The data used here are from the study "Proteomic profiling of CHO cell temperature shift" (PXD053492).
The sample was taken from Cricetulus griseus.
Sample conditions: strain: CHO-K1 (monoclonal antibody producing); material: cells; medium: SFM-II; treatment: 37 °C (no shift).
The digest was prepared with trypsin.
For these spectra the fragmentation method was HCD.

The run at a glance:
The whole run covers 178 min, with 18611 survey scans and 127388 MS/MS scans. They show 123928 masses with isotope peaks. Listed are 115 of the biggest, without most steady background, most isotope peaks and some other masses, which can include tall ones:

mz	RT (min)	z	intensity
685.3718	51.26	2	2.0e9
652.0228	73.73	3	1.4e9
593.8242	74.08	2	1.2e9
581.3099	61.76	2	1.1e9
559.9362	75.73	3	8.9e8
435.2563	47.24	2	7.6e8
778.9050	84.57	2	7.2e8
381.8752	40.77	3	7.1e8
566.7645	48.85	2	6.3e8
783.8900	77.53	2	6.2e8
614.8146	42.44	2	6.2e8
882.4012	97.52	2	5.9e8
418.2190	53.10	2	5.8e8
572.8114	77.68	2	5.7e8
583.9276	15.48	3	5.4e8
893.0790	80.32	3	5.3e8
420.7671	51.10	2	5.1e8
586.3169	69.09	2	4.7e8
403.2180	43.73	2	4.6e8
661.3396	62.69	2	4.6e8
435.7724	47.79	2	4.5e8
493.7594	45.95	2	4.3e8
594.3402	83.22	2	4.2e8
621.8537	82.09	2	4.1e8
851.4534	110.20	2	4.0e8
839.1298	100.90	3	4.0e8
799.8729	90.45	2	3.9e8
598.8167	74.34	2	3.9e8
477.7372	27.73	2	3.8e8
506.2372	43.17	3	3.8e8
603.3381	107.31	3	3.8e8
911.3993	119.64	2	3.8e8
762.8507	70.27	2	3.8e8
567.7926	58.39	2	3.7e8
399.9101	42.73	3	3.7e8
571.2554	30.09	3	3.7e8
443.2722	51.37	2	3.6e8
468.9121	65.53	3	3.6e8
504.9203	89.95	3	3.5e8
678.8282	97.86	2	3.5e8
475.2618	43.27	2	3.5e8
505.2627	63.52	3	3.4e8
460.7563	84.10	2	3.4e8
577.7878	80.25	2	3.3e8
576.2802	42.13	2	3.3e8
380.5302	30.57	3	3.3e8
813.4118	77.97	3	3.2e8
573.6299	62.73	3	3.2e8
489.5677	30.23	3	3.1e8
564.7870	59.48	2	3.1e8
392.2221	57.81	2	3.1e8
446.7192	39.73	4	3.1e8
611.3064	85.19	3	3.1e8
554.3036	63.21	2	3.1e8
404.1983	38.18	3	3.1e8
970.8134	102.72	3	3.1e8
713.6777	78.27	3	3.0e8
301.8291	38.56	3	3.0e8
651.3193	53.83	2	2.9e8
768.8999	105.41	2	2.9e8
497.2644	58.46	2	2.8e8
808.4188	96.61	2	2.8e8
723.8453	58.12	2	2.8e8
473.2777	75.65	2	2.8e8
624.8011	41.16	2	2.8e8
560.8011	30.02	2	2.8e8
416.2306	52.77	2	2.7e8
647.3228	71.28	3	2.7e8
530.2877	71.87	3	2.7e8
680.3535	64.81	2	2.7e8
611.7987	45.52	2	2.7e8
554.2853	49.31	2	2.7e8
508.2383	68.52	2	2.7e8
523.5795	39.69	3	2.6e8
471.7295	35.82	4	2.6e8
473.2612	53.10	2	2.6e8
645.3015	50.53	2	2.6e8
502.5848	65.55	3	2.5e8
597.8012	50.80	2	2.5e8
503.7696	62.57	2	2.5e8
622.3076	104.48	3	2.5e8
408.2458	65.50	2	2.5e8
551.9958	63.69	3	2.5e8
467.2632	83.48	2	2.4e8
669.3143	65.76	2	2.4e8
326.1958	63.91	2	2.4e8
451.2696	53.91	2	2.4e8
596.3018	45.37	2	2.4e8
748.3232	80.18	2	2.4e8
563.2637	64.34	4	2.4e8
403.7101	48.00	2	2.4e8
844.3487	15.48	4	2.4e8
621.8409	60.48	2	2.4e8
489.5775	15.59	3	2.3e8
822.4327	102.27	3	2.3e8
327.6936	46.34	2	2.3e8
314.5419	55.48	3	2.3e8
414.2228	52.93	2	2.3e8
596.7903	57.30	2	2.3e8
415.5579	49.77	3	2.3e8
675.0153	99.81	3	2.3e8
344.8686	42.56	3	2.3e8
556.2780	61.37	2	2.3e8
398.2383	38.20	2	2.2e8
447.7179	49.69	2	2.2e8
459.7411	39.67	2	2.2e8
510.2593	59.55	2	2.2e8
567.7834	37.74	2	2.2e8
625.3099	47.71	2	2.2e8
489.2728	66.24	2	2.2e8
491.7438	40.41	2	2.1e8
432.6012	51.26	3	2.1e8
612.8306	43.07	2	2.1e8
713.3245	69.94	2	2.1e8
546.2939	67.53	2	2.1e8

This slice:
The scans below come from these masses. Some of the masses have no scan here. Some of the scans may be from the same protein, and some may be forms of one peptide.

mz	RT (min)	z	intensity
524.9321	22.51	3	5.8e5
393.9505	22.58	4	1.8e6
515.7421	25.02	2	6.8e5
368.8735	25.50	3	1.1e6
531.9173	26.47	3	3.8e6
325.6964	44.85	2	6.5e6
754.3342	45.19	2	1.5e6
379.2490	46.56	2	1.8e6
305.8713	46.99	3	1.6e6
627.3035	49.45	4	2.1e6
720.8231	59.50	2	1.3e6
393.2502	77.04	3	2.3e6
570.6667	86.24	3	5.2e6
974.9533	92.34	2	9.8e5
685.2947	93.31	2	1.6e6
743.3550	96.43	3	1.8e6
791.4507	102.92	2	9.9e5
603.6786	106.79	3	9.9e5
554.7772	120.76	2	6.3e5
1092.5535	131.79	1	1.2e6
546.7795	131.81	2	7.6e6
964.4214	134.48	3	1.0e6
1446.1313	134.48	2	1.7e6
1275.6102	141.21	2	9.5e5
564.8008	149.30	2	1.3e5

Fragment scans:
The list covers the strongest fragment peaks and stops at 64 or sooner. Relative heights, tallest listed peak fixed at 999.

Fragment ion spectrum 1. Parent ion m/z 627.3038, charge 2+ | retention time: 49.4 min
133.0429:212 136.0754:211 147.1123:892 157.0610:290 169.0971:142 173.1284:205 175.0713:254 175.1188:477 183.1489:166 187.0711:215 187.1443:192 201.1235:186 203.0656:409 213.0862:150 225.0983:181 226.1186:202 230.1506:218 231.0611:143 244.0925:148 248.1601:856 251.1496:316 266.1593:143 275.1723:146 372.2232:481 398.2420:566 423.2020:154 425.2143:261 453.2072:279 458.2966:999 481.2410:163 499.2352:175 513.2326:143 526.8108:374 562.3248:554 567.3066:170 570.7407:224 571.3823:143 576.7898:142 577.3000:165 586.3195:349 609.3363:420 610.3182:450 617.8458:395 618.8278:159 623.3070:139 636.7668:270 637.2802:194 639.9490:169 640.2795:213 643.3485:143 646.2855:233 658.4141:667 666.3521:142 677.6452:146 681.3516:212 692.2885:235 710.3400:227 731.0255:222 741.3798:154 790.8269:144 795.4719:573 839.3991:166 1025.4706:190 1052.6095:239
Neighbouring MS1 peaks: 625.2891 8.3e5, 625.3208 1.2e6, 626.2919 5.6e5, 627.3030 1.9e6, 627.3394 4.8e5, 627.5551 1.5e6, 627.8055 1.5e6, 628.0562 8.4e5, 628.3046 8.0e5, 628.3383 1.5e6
First choice: not identified
Several fragments fit a peptide of similar m/z: SDLHKEEGEDDQAGSIHSLPLTK, 4+, precursor 627.31. Ions: 147.1123 y1 | 203.0656 b2 | 248.1601 y2 | 453.2072 b4 | 458.2966 y4 | 571.3823 y5 | 658.4141 y6 | 795.4719 y7 | 1052.6095 y10

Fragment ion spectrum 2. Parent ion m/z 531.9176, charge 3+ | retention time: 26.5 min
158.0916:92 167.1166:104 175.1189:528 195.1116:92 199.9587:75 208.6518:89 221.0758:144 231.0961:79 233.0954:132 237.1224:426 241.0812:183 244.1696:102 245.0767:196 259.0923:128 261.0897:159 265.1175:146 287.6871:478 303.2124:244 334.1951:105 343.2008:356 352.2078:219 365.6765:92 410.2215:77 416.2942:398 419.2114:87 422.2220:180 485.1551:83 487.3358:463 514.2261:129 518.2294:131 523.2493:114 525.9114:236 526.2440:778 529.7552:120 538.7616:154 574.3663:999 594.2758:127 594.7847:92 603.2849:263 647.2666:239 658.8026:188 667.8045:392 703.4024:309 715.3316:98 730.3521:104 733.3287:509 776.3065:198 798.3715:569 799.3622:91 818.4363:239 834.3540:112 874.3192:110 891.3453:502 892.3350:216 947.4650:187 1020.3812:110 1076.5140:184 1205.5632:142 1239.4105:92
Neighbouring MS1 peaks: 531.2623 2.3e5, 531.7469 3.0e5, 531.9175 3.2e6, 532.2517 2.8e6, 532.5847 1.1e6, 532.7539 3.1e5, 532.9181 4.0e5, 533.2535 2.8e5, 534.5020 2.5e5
First choice: KMEEEEDESALKR
Confidence in the match: 99%
Assignments: 158.0916 y1-NH3 | 175.1189 y1 | 208.6518 y3^2 | 231.0961 internal EE-CO | 233.0954 internal ME-CO | 241.0812 internal EE-H2O | 244.1696 y4^2 | 245.0767 internal ED | 259.0923 internal EE | 261.0897 internal ME | 287.6871 y5^2 | 303.2124 y2 | 343.2008 y6-H2O^2 | 352.2078 y6^2 | 416.2942 y3 | 487.3358 y4 | 518.2294 b4 | 525.9114 precursor-H2O^3 | 526.2440 precursor-NH3^3 | 529.7552 y9-H2O^2 | 538.7616 y9^2 | 574.3663 y5 | 594.2758 y10-H2O^2 | 603.2849 y10^2 | 647.2666 b5 | 658.8026 y11-H2O^2 | 667.8045 y11^2 | 703.4024 y6 | 733.3287 y12^2 | 776.3065 b6 | 818.4363 y7 | 874.3192 b7-NH3 | 891.3453 b7 | 947.4650 y8 | 1020.3812 b8 | 1076.5140 y9 | 1205.5632 y10

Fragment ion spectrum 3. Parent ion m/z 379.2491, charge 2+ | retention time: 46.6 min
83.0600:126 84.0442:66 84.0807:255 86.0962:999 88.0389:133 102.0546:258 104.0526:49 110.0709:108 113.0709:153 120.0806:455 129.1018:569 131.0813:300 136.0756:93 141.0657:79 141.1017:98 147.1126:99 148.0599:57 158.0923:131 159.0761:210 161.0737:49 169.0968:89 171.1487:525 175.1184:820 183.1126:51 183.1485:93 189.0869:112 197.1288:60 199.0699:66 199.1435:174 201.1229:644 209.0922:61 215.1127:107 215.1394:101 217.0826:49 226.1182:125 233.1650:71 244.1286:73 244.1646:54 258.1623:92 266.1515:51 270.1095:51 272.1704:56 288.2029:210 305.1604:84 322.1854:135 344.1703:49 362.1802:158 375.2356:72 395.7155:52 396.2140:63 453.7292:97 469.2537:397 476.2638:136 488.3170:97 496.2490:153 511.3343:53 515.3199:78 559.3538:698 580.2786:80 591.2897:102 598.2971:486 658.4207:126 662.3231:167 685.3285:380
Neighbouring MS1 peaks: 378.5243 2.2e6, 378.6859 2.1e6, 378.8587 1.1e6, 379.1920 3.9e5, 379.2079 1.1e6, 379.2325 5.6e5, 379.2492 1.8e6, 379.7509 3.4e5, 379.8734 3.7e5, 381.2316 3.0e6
First choice: VVALTVR
Confidence in the match: 95%
Assignments: 86.0962 imm L/I | 158.0923 y1-NH3 | 171.1487 a2 | 175.1184 y1 | 199.1435 b2 | 375.2356 y3 | 488.3170 y4 | 559.3538 y5 | 658.4207 y6

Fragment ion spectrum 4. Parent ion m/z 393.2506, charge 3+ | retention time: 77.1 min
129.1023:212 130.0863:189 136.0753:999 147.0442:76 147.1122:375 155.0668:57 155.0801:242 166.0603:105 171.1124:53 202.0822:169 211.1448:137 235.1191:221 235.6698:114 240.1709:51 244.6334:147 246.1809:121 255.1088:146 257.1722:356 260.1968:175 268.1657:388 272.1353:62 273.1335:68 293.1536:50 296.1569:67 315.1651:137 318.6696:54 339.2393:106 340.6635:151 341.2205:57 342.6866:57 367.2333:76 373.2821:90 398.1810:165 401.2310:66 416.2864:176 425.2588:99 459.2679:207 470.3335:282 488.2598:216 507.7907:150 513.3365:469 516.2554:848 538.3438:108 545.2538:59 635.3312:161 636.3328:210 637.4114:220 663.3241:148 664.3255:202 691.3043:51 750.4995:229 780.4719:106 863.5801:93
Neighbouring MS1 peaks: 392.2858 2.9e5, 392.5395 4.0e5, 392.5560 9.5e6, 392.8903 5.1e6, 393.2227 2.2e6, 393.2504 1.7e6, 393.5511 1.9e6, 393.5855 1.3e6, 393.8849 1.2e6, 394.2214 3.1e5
First choice: ISNLIVLHLR
Confidence in the match: 80%
Assignments: 315.1651 b3 | 425.2588 y3 | 538.3438 y4 | 637.4114 y5 | 750.4995 y6 | 863.5801 y7
Probably co-isolated: DRPFFPGLVK, 3+, precursor 392.56. Ions: 147.1122 y1 | 246.1809 y2 | 272.1353 b2 | 416.2864 y4 | 513.3365 y5 | 516.2554 b4 | 663.3241 b5

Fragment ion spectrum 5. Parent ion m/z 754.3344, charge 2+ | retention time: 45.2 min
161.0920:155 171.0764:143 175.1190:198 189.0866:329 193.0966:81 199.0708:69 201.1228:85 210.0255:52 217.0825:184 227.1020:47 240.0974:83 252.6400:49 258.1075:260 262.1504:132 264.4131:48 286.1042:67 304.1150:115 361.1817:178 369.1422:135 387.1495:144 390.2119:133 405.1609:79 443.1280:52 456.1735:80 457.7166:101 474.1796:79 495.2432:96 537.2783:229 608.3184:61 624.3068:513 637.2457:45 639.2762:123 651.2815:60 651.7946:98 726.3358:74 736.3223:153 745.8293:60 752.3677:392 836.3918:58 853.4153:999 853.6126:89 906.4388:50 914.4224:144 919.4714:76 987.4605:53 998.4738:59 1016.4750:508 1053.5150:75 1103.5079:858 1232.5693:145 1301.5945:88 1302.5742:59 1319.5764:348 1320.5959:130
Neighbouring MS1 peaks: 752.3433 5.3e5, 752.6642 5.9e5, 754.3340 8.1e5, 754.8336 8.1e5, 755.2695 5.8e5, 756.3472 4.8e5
First choice: STSESYTQSFQSR
Confidence in the match: 99%
Assignments: 161.0920 a2 | 171.0764 b2-H2O | 175.1190 y1 | 189.0866 b2 | 199.0708 internal SE-H2O | 217.0825 internal SE | 258.1075 b3-H2O | 262.1504 y2 | 286.1042 internal SES-H2O | 304.1150 internal SES | 387.1495 b4-H2O | 390.2119 y3 | 405.1609 b4 | 474.1796 b5-H2O | 537.2783 y4 | 624.3068 y5 | 637.2457 b6-H2O | 651.2815 y11-H2O^2 | 745.8293 precursor-NH3^2 | 752.3677 y6 | 836.3918 y7-NH3 | 853.4153 y7 | 998.4738 y8-H2O | 1016.4750 y8 | 1103.5079 y9 | 1232.5693 y10 | 1302.5742 y11-NH3 | 1319.5764 y11

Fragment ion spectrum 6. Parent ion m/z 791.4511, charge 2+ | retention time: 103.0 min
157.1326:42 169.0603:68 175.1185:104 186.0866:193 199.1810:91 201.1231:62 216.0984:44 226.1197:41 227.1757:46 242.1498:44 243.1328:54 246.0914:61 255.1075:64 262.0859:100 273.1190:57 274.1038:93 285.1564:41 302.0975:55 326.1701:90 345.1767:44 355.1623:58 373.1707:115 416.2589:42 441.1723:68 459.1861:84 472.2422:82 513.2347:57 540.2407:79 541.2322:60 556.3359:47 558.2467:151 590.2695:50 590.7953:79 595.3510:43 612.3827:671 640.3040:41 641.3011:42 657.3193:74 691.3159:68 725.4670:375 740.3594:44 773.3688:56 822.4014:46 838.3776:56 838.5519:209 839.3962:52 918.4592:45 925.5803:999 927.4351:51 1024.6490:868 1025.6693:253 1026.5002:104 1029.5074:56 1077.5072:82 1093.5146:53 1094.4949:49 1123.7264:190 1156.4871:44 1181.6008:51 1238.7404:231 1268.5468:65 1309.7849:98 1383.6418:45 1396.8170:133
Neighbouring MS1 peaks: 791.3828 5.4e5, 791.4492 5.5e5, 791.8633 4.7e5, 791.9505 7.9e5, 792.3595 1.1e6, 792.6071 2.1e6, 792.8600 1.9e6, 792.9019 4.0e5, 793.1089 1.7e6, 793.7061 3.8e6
First choice: GQSADVVSIIPVLQR
Confidence in the match: 99%
Assignments: 169.0603 b2-NH3 | 175.1185 y1 | 186.0866 b2 | 199.1810 internal II-CO | 201.1231 internal SI | 216.0984 internal QS | 227.1757 internal II | 242.1498 internal LQ | 255.1075 b3-H2O | 273.1190 b3 | 274.1038 internal SAD | 373.1707 internal SADV | 416.2589 y3 | 441.1723 b5-H2O | 459.1861 b5 | 540.2407 b6-H2O | 541.2322 b6-NH3 | 558.2467 b6 | 595.3510 y5-NH3 | 612.3827 y5 | 657.3193 b7 | 725.4670 y6 | 838.5519 y7 | 925.5803 y8 | 1024.6490 y9 | 1123.7264 y10 | 1238.7404 y11 | 1309.7849 y12 | 1396.8170 y13

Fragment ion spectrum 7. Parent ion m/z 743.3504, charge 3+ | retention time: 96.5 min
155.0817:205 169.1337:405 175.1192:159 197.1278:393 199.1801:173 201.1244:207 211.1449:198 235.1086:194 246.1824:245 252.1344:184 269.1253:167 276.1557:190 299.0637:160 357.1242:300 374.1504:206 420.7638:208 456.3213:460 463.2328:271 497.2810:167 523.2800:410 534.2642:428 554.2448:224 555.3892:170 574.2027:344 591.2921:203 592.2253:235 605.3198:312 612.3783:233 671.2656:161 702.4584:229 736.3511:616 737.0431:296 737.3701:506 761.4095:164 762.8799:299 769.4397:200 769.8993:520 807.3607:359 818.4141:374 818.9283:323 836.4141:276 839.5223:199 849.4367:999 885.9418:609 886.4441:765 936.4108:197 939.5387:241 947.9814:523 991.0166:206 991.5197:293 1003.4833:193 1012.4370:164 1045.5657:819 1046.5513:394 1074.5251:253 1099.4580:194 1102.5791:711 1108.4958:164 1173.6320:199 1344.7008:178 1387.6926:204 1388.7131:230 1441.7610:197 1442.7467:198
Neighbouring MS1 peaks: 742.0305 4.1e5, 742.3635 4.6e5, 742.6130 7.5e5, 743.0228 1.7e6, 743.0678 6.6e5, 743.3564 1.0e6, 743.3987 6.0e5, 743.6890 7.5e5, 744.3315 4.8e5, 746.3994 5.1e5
First choice: QMNMSPPPGNAGPVIMSLEEK as its M+1 isotope
Confidence in the match: 80%
Assignments: 252.1344 internal PPG | 269.1253 internal PGN | 276.1557 y2 | 357.1242 b3-NH3 | 374.1504 b3 | 463.2328 internal PPPGN | 523.2800 y9^2 | 534.2642 internal PPPGNA | 574.2027 b5-H2O | 592.2253 b5 | 605.3198 y5 | 671.2656 b6-H2O | 736.3511 y6 | 769.8993 y15^2 | 818.4141 y16^2 | 849.4367 y7 | 1045.5657 y9 | 1102.5791 y10 | 1173.6320 y11 | 1344.7008 y13 | 1441.7610 y14

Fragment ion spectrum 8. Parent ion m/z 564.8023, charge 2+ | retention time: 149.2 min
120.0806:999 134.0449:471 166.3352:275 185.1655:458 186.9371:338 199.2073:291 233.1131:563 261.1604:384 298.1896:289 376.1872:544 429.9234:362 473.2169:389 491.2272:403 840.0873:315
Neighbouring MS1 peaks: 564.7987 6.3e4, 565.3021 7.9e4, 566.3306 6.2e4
First choice: FDLFFILVD
Confidence in the match: 70%
Assignments: 120.0806 imm F | 134.0449 y1 | 233.1131 y2 | 261.1604 internal LF | 376.1872 b3

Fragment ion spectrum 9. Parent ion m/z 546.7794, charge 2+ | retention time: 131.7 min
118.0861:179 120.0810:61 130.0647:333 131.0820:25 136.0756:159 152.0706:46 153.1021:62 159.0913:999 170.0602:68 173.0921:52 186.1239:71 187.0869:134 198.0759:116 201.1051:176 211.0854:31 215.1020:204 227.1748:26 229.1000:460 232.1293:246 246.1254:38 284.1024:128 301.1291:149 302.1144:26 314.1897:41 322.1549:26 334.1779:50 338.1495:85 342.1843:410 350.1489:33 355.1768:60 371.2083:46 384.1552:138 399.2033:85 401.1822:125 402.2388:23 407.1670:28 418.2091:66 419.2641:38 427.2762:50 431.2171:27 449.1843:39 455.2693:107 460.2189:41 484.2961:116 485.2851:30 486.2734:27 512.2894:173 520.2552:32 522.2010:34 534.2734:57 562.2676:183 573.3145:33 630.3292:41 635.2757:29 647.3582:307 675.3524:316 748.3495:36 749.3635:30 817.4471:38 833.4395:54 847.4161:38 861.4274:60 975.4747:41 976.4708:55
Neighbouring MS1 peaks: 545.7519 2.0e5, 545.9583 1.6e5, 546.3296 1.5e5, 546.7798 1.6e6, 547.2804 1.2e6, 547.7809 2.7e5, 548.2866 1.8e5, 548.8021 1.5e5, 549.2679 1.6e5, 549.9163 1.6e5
First choice: PMILGYWNV
Confidence in the match: 99%
Assignments: 118.0861 y1 | 136.0756 imm Y | 159.0913 imm W | 201.1051 a2 | 215.1020 y2-NH3 | 227.1748 internal IL | 229.1000 b2 | 232.1293 y2 | 301.1291 internal WN | 314.1897 a3 | 322.1549 internal YW-CO | 334.1779 internal LGY | 342.1843 b3 | 350.1489 internal YW | 401.1822 y3-NH3 | 418.2091 y3 | 427.2762 a4 | 455.2693 b4 | 484.2961 a5 | 512.2894 b5 | 520.2552 internal LGYW | 647.3582 a6 | 675.3524 b6 | 833.4395 a7 | 861.4274 b7 | 975.4747 b8

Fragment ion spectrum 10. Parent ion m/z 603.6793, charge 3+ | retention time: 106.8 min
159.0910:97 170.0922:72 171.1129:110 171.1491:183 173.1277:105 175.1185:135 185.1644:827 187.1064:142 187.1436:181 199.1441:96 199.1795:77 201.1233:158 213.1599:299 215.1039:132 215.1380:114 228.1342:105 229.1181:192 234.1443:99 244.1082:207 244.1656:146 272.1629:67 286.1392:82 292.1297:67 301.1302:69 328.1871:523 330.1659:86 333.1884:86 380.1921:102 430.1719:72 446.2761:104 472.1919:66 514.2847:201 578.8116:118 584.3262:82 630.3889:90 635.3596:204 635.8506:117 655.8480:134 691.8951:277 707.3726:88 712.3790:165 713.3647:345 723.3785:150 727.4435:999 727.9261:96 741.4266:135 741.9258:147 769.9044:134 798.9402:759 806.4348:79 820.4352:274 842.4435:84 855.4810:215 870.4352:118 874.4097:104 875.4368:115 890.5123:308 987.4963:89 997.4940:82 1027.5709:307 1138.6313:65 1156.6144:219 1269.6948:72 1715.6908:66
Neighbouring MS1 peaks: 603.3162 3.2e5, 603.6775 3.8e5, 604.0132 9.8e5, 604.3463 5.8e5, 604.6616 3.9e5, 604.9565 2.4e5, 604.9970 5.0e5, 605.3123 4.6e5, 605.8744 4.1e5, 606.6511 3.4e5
First choice: VLDVLLEHYPALITGR
Confidence in the match: 99%
Assignments: 175.1185 y1 | 185.1644 a2 | 187.1064 internal DV-CO | 187.1436 internal IT-CO | 201.1233 internal LD-CO | 213.1599 b2 | 215.1039 internal DV | 215.1380 internal IT | 229.1181 internal LD | 272.1629 internal ITG | 301.1302 internal HY | 328.1871 b3 | 333.1884 y3 | 380.1921 internal LEH | 430.1719 internal EHY | 446.2761 y4 | 514.2847 y9^2 | 578.8116 y10^2 | 630.3889 y6 | 635.3596 y11^2 | 691.8951 y12^2 | 727.4435 y7 | 741.4266 y13^2 | 741.9258 y13^2+i | 798.9402 y14^2 | 855.4810 y15^2 | 890.5123 y8 | 1027.5709 y9 | 1156.6144 y10 | 1269.6948 y11

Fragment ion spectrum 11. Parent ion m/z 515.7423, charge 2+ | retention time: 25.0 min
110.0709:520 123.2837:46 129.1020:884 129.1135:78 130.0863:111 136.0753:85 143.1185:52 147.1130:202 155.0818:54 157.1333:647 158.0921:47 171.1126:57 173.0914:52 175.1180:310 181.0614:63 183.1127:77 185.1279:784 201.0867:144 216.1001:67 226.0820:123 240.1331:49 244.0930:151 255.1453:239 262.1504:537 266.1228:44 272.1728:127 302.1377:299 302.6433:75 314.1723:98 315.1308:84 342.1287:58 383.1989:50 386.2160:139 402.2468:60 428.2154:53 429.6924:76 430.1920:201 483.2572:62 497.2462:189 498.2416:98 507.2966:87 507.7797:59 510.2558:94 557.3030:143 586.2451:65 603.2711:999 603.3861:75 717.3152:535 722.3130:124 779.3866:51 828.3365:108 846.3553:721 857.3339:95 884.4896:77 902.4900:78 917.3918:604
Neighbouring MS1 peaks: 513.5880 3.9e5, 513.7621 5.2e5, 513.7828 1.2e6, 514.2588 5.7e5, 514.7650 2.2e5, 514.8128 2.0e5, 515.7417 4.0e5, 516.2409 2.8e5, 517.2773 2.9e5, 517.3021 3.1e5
First choice: IAENPEDSR
Confidence in the match: 99%
Assignments: 129.1135 imm R | 157.1333 a2 | 158.0921 y1-NH3 | 173.0914 internal AE-CO | 175.1180 y1 | 185.1279 b2 | 201.0867 internal AE | 226.0820 internal EN-H2O | 244.0930 internal EN | 262.1504 y2 | 302.1377 y5^2 | 314.1723 b3 | 315.1308 internal AEN | 342.1287 internal PED | 428.2154 b4 | 586.2451 y5-NH3 | 603.2711 y5 | 717.3152 y6 | 828.3365 y7-H2O | 846.3553 y7 | 917.3918 y8

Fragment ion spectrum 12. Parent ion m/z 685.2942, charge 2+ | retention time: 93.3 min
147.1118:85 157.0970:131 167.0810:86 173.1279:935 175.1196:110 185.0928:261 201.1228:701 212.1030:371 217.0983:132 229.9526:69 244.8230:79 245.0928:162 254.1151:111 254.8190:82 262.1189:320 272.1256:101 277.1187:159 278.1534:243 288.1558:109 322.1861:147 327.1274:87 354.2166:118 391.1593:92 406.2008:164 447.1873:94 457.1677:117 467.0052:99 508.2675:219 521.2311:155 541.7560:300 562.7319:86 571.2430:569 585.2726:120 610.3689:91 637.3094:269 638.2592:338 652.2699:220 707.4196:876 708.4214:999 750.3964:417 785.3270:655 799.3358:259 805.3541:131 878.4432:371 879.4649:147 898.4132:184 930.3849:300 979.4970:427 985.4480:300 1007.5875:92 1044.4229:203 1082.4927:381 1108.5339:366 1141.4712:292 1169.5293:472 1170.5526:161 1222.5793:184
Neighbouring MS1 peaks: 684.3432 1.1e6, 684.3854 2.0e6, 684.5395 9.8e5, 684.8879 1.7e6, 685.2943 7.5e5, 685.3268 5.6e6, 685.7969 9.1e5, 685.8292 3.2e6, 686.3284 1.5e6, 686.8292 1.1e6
First choice: DIPNMFMDSSGR
Confidence in the match: 99%
Assignments: 175.1196 y1 | 201.1228 a2 | 406.2008 y4 | 521.2311 y5 | 562.7319 y10-NH3^2 | 571.2430 y10^2 | 652.2699 y6 | 799.3358 y7 | 930.3849 y8 | 1044.4229 y9 | 1141.4712 y10

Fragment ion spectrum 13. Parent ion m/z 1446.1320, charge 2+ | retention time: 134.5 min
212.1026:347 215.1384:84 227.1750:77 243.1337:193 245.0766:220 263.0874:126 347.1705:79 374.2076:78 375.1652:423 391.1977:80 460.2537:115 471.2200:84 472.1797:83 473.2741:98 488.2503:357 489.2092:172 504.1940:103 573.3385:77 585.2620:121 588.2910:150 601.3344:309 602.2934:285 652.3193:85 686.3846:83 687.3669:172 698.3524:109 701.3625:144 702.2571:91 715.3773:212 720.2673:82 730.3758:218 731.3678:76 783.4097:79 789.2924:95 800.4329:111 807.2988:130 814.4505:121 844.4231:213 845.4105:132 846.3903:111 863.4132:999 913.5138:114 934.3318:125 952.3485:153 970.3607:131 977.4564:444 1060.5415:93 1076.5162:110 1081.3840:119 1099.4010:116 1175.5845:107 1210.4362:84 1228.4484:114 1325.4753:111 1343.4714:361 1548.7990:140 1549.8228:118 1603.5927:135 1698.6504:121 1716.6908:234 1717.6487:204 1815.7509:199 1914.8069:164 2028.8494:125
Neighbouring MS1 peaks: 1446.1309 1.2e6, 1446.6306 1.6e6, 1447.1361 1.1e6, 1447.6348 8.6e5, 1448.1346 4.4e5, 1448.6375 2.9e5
First choice: GSTEESESYEEDPYLVVNPNYLLED
Confidence in the match: 99%
Assignments: 212.1026 internal NP | 215.1384 internal LE-CO | 227.1750 internal LL | 243.1337 internal LE | 245.0766 y2-H2O | 263.0874 y2 | 374.2076 internal PYL | 375.1652 internal PNY | 391.1977 internal NYL | 473.2741 internal PYLV | 488.2503 internal PNYL | 489.2092 internal NPNY | 504.1940 b5 | 601.3344 internal PNYLL | 652.3193 y5 | 686.3846 internal PYLVVN | 702.2571 b7-H2O | 720.2673 b7 | 730.3758 internal PNYLLE | 789.2924 b8-H2O | 807.2988 b8 | 845.4105 y7-H2O | 846.3903 y7-NH3 | 863.4132 y7 | 952.3485 b9-H2O | 970.3607 b9 | 977.4564 y8 | 1076.5162 y9 | 1081.3840 b10-H2O | 1099.4010 b10 | 1175.5845 y10 | 1210.4362 b11-H2O | 1228.4484 b11 | 1325.4753 b12-H2O | 1343.4714 b12 | 1548.7990 y13 | 1603.5927 b14 | 1698.6504 b15-H2O | 1716.6908 b15 | 1815.7509 b16 | 1914.8069 b17 | 2028.8494 b18

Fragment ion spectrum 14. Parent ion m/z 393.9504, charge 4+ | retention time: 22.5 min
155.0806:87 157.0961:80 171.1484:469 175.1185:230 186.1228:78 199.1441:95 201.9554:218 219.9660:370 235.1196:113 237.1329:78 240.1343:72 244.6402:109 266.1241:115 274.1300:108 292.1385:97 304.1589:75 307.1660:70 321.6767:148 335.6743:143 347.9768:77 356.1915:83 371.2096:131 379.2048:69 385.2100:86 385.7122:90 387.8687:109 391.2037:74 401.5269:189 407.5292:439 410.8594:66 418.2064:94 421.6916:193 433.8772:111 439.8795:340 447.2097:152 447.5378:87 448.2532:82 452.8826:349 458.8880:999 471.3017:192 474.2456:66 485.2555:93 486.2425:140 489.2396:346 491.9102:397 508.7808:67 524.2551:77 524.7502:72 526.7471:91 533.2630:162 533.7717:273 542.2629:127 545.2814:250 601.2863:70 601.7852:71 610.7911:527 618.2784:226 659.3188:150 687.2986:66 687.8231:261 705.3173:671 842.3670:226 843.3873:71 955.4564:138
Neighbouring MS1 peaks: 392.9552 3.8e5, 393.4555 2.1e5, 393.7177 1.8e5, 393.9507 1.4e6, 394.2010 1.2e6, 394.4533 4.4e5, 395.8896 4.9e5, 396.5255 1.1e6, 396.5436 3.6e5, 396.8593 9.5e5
First choice: VVGPHQLHSEANER
Confidence in the match: 99%
Assignments: 155.0806 internal GP | 157.0961 internal VG | 171.1484 a2 | 175.1185 y1 | 199.1441 b2 | 235.1196 internal PH | 266.1241 internal HQ | 292.1385 internal GPH | 304.1589 y2 | 379.2048 internal HQL | 407.5292 y10^3 | 418.2064 y3 | 421.6916 y7^2 | 439.8795 y11^3 | 458.8880 y12^3 | 489.2396 y4 | 491.9102 y13^3 | 533.2630 y9-H2O^2 | 533.7717 b10-H2O^2 | 542.2629 y9^2 | 601.7852 y10-H2O^2 | 610.7911 y10^2 | 618.2784 y5 | 659.3188 y11^2 | 687.2986 y6-H2O | 687.8231 y12^2 | 705.3173 y6 | 842.3670 y7 | 955.4564 y8

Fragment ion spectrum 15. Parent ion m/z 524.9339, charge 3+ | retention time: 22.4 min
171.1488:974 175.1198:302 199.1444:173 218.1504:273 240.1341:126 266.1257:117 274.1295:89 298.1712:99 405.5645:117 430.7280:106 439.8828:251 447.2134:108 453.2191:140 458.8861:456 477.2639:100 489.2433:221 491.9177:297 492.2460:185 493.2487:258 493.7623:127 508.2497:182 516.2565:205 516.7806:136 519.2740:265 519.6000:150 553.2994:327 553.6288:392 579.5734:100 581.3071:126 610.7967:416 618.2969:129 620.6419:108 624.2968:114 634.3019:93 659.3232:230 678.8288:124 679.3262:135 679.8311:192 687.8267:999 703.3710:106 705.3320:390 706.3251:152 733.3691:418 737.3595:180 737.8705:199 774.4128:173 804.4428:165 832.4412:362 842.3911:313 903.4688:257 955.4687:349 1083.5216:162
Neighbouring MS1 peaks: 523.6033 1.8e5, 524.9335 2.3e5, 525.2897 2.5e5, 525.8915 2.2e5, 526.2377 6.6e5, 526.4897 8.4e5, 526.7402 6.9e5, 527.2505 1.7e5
The same neutral mass as scan 14, at another charge and at about the same time. Recurring here: scan 14's b2, y1, y4, y8, y10^2, y11^2, y11^3 and y12^2.
First choice: VVGPHQLHSEANER
Confidence in the match: 99%
Assignments: 171.1488 a2 | 175.1198 y1 | 199.1444 b2 | 439.8828 y11^3 | 489.2433 y4 | 610.7967 y10^2 | 659.3232 y11^2 | 678.8288 y12-H2O^2 | 679.3262 y12-NH3^2 | 679.8311 y12-NH3^2+i | 687.8267 y12^2 | 737.3595 y13^2 | 842.3911 y7 | 955.4687 y8 | 1083.5216 y9

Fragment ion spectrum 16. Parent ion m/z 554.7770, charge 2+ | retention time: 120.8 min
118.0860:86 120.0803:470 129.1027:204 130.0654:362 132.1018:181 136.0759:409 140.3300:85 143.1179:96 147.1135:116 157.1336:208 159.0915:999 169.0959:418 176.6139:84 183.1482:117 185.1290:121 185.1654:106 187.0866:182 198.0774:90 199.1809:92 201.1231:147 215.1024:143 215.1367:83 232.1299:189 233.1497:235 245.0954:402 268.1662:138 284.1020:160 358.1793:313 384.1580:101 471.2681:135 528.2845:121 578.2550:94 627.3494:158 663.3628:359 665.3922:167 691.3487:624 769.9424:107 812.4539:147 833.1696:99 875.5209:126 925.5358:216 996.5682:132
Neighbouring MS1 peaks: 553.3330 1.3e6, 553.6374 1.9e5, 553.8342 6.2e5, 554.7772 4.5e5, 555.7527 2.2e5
Compared with scan 9, the neutral mass is about 16.00 Da heavier. The peaks in common include that scan's y1 and y2. Moved by the same mass: that scan's b2 to 245.0954, b3 to 358.1793, b4 to 471.2681, b5 to 528.2845, b6 to 691.3487.
First choice: PM(+15.99)ILGYWNV
Confidence in the match: 95%
Assignments: 118.0860 y1 | 136.0759 imm Y | 159.0915 imm W | 215.1024 y2-NH3 | 232.1299 y2 | 245.0954 b2 | 358.1793 b3 | 471.2681 b4 | 528.2845 b5 | 627.3494 b6-CH4SO | 691.3487 b6

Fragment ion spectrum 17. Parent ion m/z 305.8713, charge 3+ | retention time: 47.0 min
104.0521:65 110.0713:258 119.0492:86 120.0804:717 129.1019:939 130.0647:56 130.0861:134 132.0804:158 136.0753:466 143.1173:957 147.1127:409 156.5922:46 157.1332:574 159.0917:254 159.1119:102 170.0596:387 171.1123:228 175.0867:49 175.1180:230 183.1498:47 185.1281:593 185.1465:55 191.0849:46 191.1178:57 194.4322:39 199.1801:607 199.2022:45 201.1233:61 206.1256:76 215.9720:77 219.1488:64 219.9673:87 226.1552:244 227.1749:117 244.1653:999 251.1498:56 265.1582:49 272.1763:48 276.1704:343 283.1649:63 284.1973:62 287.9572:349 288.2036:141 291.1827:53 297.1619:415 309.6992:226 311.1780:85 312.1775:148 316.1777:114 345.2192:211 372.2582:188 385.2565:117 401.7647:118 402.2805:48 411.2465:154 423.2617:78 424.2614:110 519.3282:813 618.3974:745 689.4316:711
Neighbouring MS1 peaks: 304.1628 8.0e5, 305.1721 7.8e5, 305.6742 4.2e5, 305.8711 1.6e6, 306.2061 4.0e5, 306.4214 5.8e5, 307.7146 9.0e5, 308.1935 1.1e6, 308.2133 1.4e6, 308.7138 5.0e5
First choice: IIAVFKPK
Confidence in the match: 99%
Assignments: 120.0804 imm F | 129.1019 y1-H2O | 130.0861 y1-NH3 | 143.1173 internal AV-CO | 147.1127 y1 | 157.1332 internal IA-CO | 171.1123 internal AV | 185.1281 internal IA | 199.1801 a2 | 226.1552 y2-H2O | 227.1749 b2 | 244.1653 y2 | 276.1704 internal FK | 284.1973 internal IAV | 309.6992 y5^2 | 345.2192 y6^2 | 372.2582 y3 | 385.2565 b7^2 | 401.7647 y7^2 | 519.3282 y4 | 618.3974 y5 | 689.4316 y6

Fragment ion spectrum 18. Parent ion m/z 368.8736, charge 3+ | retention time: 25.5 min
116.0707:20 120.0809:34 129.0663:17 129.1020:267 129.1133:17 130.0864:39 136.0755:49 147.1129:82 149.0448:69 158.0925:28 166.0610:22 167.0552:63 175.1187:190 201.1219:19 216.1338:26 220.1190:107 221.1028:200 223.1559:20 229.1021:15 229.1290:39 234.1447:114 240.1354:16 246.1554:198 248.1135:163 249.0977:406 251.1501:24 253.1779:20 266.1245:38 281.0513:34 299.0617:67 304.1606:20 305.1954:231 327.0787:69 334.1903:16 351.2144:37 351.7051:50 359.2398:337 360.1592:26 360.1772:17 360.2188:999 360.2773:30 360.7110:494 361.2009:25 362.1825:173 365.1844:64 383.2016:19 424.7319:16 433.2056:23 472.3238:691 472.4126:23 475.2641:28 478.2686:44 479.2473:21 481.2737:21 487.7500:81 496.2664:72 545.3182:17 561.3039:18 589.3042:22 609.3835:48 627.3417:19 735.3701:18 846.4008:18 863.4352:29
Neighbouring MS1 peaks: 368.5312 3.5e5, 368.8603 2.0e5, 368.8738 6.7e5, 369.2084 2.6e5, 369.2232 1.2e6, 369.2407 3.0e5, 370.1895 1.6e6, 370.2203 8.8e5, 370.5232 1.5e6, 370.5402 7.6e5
First choice: IKQEQLMSK
Confidence in the match: 90%
Assignments: 129.1020 y1-H2O | 130.0864 y1-NH3 | 147.1129 y1 | 216.1338 y2-H2O | 234.1447 y2 | 365.1844 y3 | 478.2686 y4 | 481.2737 b4-H2O | 487.7500 y8-NH3^2 | 496.2664 y8^2 | 589.3042 y5-NH3 | 627.3417 b5 | 735.3701 y6 | 846.4008 y7-NH3 | 863.4352 y7

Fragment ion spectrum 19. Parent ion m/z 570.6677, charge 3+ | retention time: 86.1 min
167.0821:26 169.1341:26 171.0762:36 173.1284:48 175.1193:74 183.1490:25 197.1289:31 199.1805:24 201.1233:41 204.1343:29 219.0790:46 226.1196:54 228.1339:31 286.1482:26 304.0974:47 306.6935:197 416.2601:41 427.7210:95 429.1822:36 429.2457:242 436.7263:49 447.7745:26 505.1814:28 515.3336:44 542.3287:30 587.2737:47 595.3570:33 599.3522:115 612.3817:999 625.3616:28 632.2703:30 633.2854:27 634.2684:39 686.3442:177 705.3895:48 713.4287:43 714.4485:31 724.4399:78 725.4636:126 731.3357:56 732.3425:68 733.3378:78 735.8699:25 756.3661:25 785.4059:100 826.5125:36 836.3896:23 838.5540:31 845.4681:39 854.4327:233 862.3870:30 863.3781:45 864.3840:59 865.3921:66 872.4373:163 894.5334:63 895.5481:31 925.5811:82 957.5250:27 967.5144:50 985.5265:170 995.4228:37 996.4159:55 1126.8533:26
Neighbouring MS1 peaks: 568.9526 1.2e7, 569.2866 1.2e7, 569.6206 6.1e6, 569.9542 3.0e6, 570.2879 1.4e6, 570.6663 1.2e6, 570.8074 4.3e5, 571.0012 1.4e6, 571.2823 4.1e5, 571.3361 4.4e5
Relative to scan 6, the neutral mass is about 128.09 Da heavier. Recurring here: that scan's y1, y3, y5, y6, y7 and y8. Shifted by that mass: scan 6's b5 to 587.2737 (b6 here), b6 to 686.3442 (b7 here), b7 to 785.4059 (b8 here).
First choice: KGQSADVVSIIPVLQR
Confidence in the match: 99%
Assignments: 169.1341 internal PV-CO | 173.1284 internal SI-CO | 175.1193 y1 | 197.1289 internal PV | 201.1233 internal SI | 286.1482 y2-NH3 | 306.6935 y5^2 | 416.2601 y3 | 427.7210 b9-H2O^2 | 436.7263 b9^2 | 515.3336 y4 | 587.2737 b6 | 595.3570 y5-NH3 | 612.3817 y5 | 686.3442 b7 | 725.4636 y6 | 785.4059 b8 | 838.5540 y7 | 854.4327 b9-H2O | 872.4373 b9 | 925.5811 y8 | 967.5144 b10-H2O | 985.5265 b10

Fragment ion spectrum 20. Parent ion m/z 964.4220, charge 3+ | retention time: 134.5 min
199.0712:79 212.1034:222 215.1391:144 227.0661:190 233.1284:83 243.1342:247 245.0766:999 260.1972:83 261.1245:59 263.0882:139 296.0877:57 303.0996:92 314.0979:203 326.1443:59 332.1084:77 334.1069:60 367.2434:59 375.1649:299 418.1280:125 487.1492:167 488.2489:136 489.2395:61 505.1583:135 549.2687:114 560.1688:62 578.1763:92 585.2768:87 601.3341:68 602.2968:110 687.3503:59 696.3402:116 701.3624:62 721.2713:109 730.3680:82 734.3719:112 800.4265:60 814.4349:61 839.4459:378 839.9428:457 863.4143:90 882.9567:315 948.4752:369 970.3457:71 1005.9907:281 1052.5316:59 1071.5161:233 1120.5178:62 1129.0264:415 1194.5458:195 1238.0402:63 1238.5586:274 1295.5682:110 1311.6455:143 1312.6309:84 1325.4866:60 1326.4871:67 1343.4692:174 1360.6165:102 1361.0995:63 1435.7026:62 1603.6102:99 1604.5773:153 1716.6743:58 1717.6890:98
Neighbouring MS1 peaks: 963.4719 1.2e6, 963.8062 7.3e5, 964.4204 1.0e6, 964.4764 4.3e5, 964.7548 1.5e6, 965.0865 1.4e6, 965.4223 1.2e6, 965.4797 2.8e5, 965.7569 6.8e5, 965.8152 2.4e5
The same neutral mass as scan 13, in a different charge state and at about the same time. Recurring here: scan 13's b9, b12, b14, b15, y2 and y7.
First choice: GSTEESESYEEDPYLVVNPNYLLED
Confidence in the match: 90%
Assignments: 245.0766 y2-H2O | 263.0882 y2 | 863.4143 y7 | 970.3457 b9 | 1325.4866 b12-H2O | 1326.4871 b12-H2O+i | 1343.4692 b12 | 1603.6102 b14 | 1716.6743 b15 | 1717.6890 b15+i

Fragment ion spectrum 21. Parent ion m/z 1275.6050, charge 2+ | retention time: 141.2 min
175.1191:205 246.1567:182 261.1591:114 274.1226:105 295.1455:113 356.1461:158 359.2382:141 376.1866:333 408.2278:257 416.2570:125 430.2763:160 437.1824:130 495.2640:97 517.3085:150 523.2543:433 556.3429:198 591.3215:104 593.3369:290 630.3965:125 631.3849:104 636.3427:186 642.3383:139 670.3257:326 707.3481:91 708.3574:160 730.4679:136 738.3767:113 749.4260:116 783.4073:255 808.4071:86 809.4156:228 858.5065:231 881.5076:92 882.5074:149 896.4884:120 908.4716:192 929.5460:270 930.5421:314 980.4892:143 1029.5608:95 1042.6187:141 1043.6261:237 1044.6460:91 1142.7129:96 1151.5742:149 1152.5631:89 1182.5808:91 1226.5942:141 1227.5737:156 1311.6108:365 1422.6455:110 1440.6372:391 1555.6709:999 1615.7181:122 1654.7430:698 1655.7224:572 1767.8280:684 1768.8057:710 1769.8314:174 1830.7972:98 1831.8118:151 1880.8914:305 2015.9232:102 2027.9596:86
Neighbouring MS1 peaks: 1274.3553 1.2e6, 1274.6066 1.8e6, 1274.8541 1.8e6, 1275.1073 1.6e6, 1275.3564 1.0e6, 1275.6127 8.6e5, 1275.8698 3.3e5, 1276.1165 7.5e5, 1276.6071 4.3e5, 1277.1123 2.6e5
First choice: FDLFFILVDEC(+57.02)NEVTDYAIAR
Confidence in the match: 99%
Assignments: 175.1191 y1 | 246.1567 y2 | 261.1591 internal LF | 295.1455 internal FF | 359.2382 y3 | 376.1866 b3 | 408.2278 internal LFF | 430.2763 y4 | 523.2543 b4 | 593.3369 y5 | 670.3257 b5 | 708.3574 y6 | 783.4073 b6 | 809.4156 y7 | 896.4884 b7 | 908.4716 y8 | 1151.5742 y10 | 1311.6108 y11 | 1422.6455 y12-H2O | 1440.6372 y12 | 1555.6709 y13 | 1654.7430 y14 | 1767.8280 y15 | 1880.8914 y16 | 2027.9596 y17

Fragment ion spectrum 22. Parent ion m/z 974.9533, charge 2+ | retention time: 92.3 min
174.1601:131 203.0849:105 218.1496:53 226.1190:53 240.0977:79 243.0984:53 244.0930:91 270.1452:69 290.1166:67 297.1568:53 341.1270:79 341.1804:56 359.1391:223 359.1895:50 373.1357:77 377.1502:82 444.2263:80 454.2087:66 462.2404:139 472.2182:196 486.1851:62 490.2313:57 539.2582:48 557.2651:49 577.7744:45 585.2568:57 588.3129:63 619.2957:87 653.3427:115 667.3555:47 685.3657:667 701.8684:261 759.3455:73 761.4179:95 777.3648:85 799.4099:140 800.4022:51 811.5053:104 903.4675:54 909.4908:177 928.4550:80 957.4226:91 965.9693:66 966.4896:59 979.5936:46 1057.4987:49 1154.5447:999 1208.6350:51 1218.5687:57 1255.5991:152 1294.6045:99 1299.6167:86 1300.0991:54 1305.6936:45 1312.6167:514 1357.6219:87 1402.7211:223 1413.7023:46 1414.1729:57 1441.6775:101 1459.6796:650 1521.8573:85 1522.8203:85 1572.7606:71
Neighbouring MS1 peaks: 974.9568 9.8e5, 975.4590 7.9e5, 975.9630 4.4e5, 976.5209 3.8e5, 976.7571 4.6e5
First choice: MASSIFGTPEENPPSWAK
Confidence in the match: 99%
Assignments: 203.0849 b2 | 218.1496 y2 | 244.0930 internal EN | 290.1166 b3 | 359.1391 b4-H2O | 359.1895 internal ASSI | 373.1357 internal EEN | 377.1502 b4 | 462.2404 a5 | 472.2182 b5-H2O | 490.2313 b5 | 539.2582 internal PPSWA | 577.7744 y10^2 | 588.3129 y5 | 619.2957 b6-H2O | 667.3555 y6-H2O | 685.3657 y6 | 777.3648 b8-H2O | 799.4099 y7 | 928.4550 y8 | 1057.4987 y9 | 1154.5447 y10 | 1255.5991 y11 | 1294.6045 y12-H2O | 1312.6167 y12 | 1441.6775 y13-H2O | 1459.6796 y13 | 1572.7606 y14

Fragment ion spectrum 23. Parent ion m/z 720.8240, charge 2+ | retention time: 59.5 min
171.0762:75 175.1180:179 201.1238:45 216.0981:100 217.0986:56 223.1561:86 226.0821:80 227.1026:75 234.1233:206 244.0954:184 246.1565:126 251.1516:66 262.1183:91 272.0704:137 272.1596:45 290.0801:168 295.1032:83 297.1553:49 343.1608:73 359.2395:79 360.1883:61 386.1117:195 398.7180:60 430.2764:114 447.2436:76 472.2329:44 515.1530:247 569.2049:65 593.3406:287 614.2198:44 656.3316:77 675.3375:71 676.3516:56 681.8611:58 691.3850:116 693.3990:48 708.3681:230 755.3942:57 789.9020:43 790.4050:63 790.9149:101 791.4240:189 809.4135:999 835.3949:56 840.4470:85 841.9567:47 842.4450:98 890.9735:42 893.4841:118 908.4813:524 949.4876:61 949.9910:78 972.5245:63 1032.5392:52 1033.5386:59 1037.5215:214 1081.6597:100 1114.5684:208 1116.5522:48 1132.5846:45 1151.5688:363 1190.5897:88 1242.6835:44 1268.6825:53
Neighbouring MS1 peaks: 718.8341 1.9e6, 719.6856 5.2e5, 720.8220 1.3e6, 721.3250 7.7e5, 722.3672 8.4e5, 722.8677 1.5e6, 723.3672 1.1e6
Relative to scan 21, this peptide measures about 1109.56 Da lighter. Shared peaks include that scan's y2, y3, y4, y5, y6, y7, y8 and y10.
First choice: EC(+57.02)NEVTDYAIAR
Confidence in the match: 99%
Assignments: 175.1180 y1 | 201.1238 internal VT | 246.1565 y2 | 272.0704 b2-H2O | 290.0801 b2 | 343.1608 internal NEV | 359.2395 y3 | 386.1117 b3-H2O | 430.2764 y4 | 515.1530 b4-H2O | 593.3406 y5 | 614.2198 b5-H2O | 708.3681 y6 | 809.4135 y7 | 908.4813 y8 | 1037.5215 y9 | 1151.5688 y10

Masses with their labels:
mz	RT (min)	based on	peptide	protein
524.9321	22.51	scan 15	VVGPHQLHSEANER	Timm29
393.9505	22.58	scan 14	VVGPHQLHSEANER	Timm29
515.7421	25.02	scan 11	IAENPEDSR	Mrps15
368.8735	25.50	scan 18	IKQEQLMSK	Mrps15
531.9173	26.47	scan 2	KMEEEEDESALKR	Mcm6
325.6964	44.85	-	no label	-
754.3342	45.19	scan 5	STSESYTQSFQSR	Pi4k2a
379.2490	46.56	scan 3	VVALTVR	Mrps15
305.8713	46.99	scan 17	IIAVFKPK	Pi4k2a
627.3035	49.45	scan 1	no label	-
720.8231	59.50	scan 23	EC(+57.02)NEVTDYAIAR	Mcm6
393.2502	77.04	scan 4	ISNLIVLHLR (uncertain)	Mcm6, if the peptide is right
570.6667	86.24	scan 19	KGQSADVVSIIPVLQR	Nudt5
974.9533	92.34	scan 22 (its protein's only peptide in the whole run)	MASSIFGTPEENPPSWAK	5'(3')-deoxyribonucleotidase, cytosolic type (G3GTF3) (rests on one peptide)
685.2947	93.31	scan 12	DIPNMFMDSSGR	Erlin2
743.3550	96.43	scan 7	QMNMSPPPGNAGPVIMSLEEK as its M+1 isotope (uncertain)	Pabpn1, if the peptide is right
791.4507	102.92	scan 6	GQSADVVSIIPVLQR	Nudt5
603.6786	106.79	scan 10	VLDVLLEHYPALITGR	Tex10
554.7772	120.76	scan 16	PM(+15.99)ILGYWNV	Glutathione S-transferase (A0A8C2M6S0)
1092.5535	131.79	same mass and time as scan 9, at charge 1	PMILGYWNV	Glutathione S-transferase (A0A8C2M6S0)
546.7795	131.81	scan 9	PMILGYWNV	Glutathione S-transferase (A0A8C2M6S0)
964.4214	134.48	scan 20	GSTEESESYEEDPYLVVNPNYLLED	Mcm6
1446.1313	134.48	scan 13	GSTEESESYEEDPYLVVNPNYLLED	Mcm6
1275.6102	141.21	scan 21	FDLFFILVDEC(+57.02)NEVTDYAIAR	Mcm6
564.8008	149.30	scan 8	FDLFFILVD (uncertain)	Mcm6, if the peptide is right

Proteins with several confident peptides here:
- Scans 2, 13, 20, 21 and 23: 4 peptides of DNA replication licensing factor MCM6 (Mcm6, A0A8C2MPK3). These scans cover residues 530-550, 733-745 and 797-821 of its 821 residues. Scans 4 and 8 may belong here too.
- Scans 3, 11 and 18: 3 peptides of Small ribosomal subunit protein uS15m (Mrps15, A0A9J7GMX5). These scans cover residues 131-148 and 154-160 of its 282 residues.
- Scans 5 and 17: 2 peptides of Phosphatidylinositol 4-kinase type 2 (Pi4k2a, A0A8C2LMT4). These scans cover residues 146-153 and 459-471 of its 478 residues.
- Scans 6 and 19: 2 peptides of ADP-sugar pyrophosphatase (Nudt5, A0A8C2LLD2). These scans cover residues 55-70 of its 219 residues.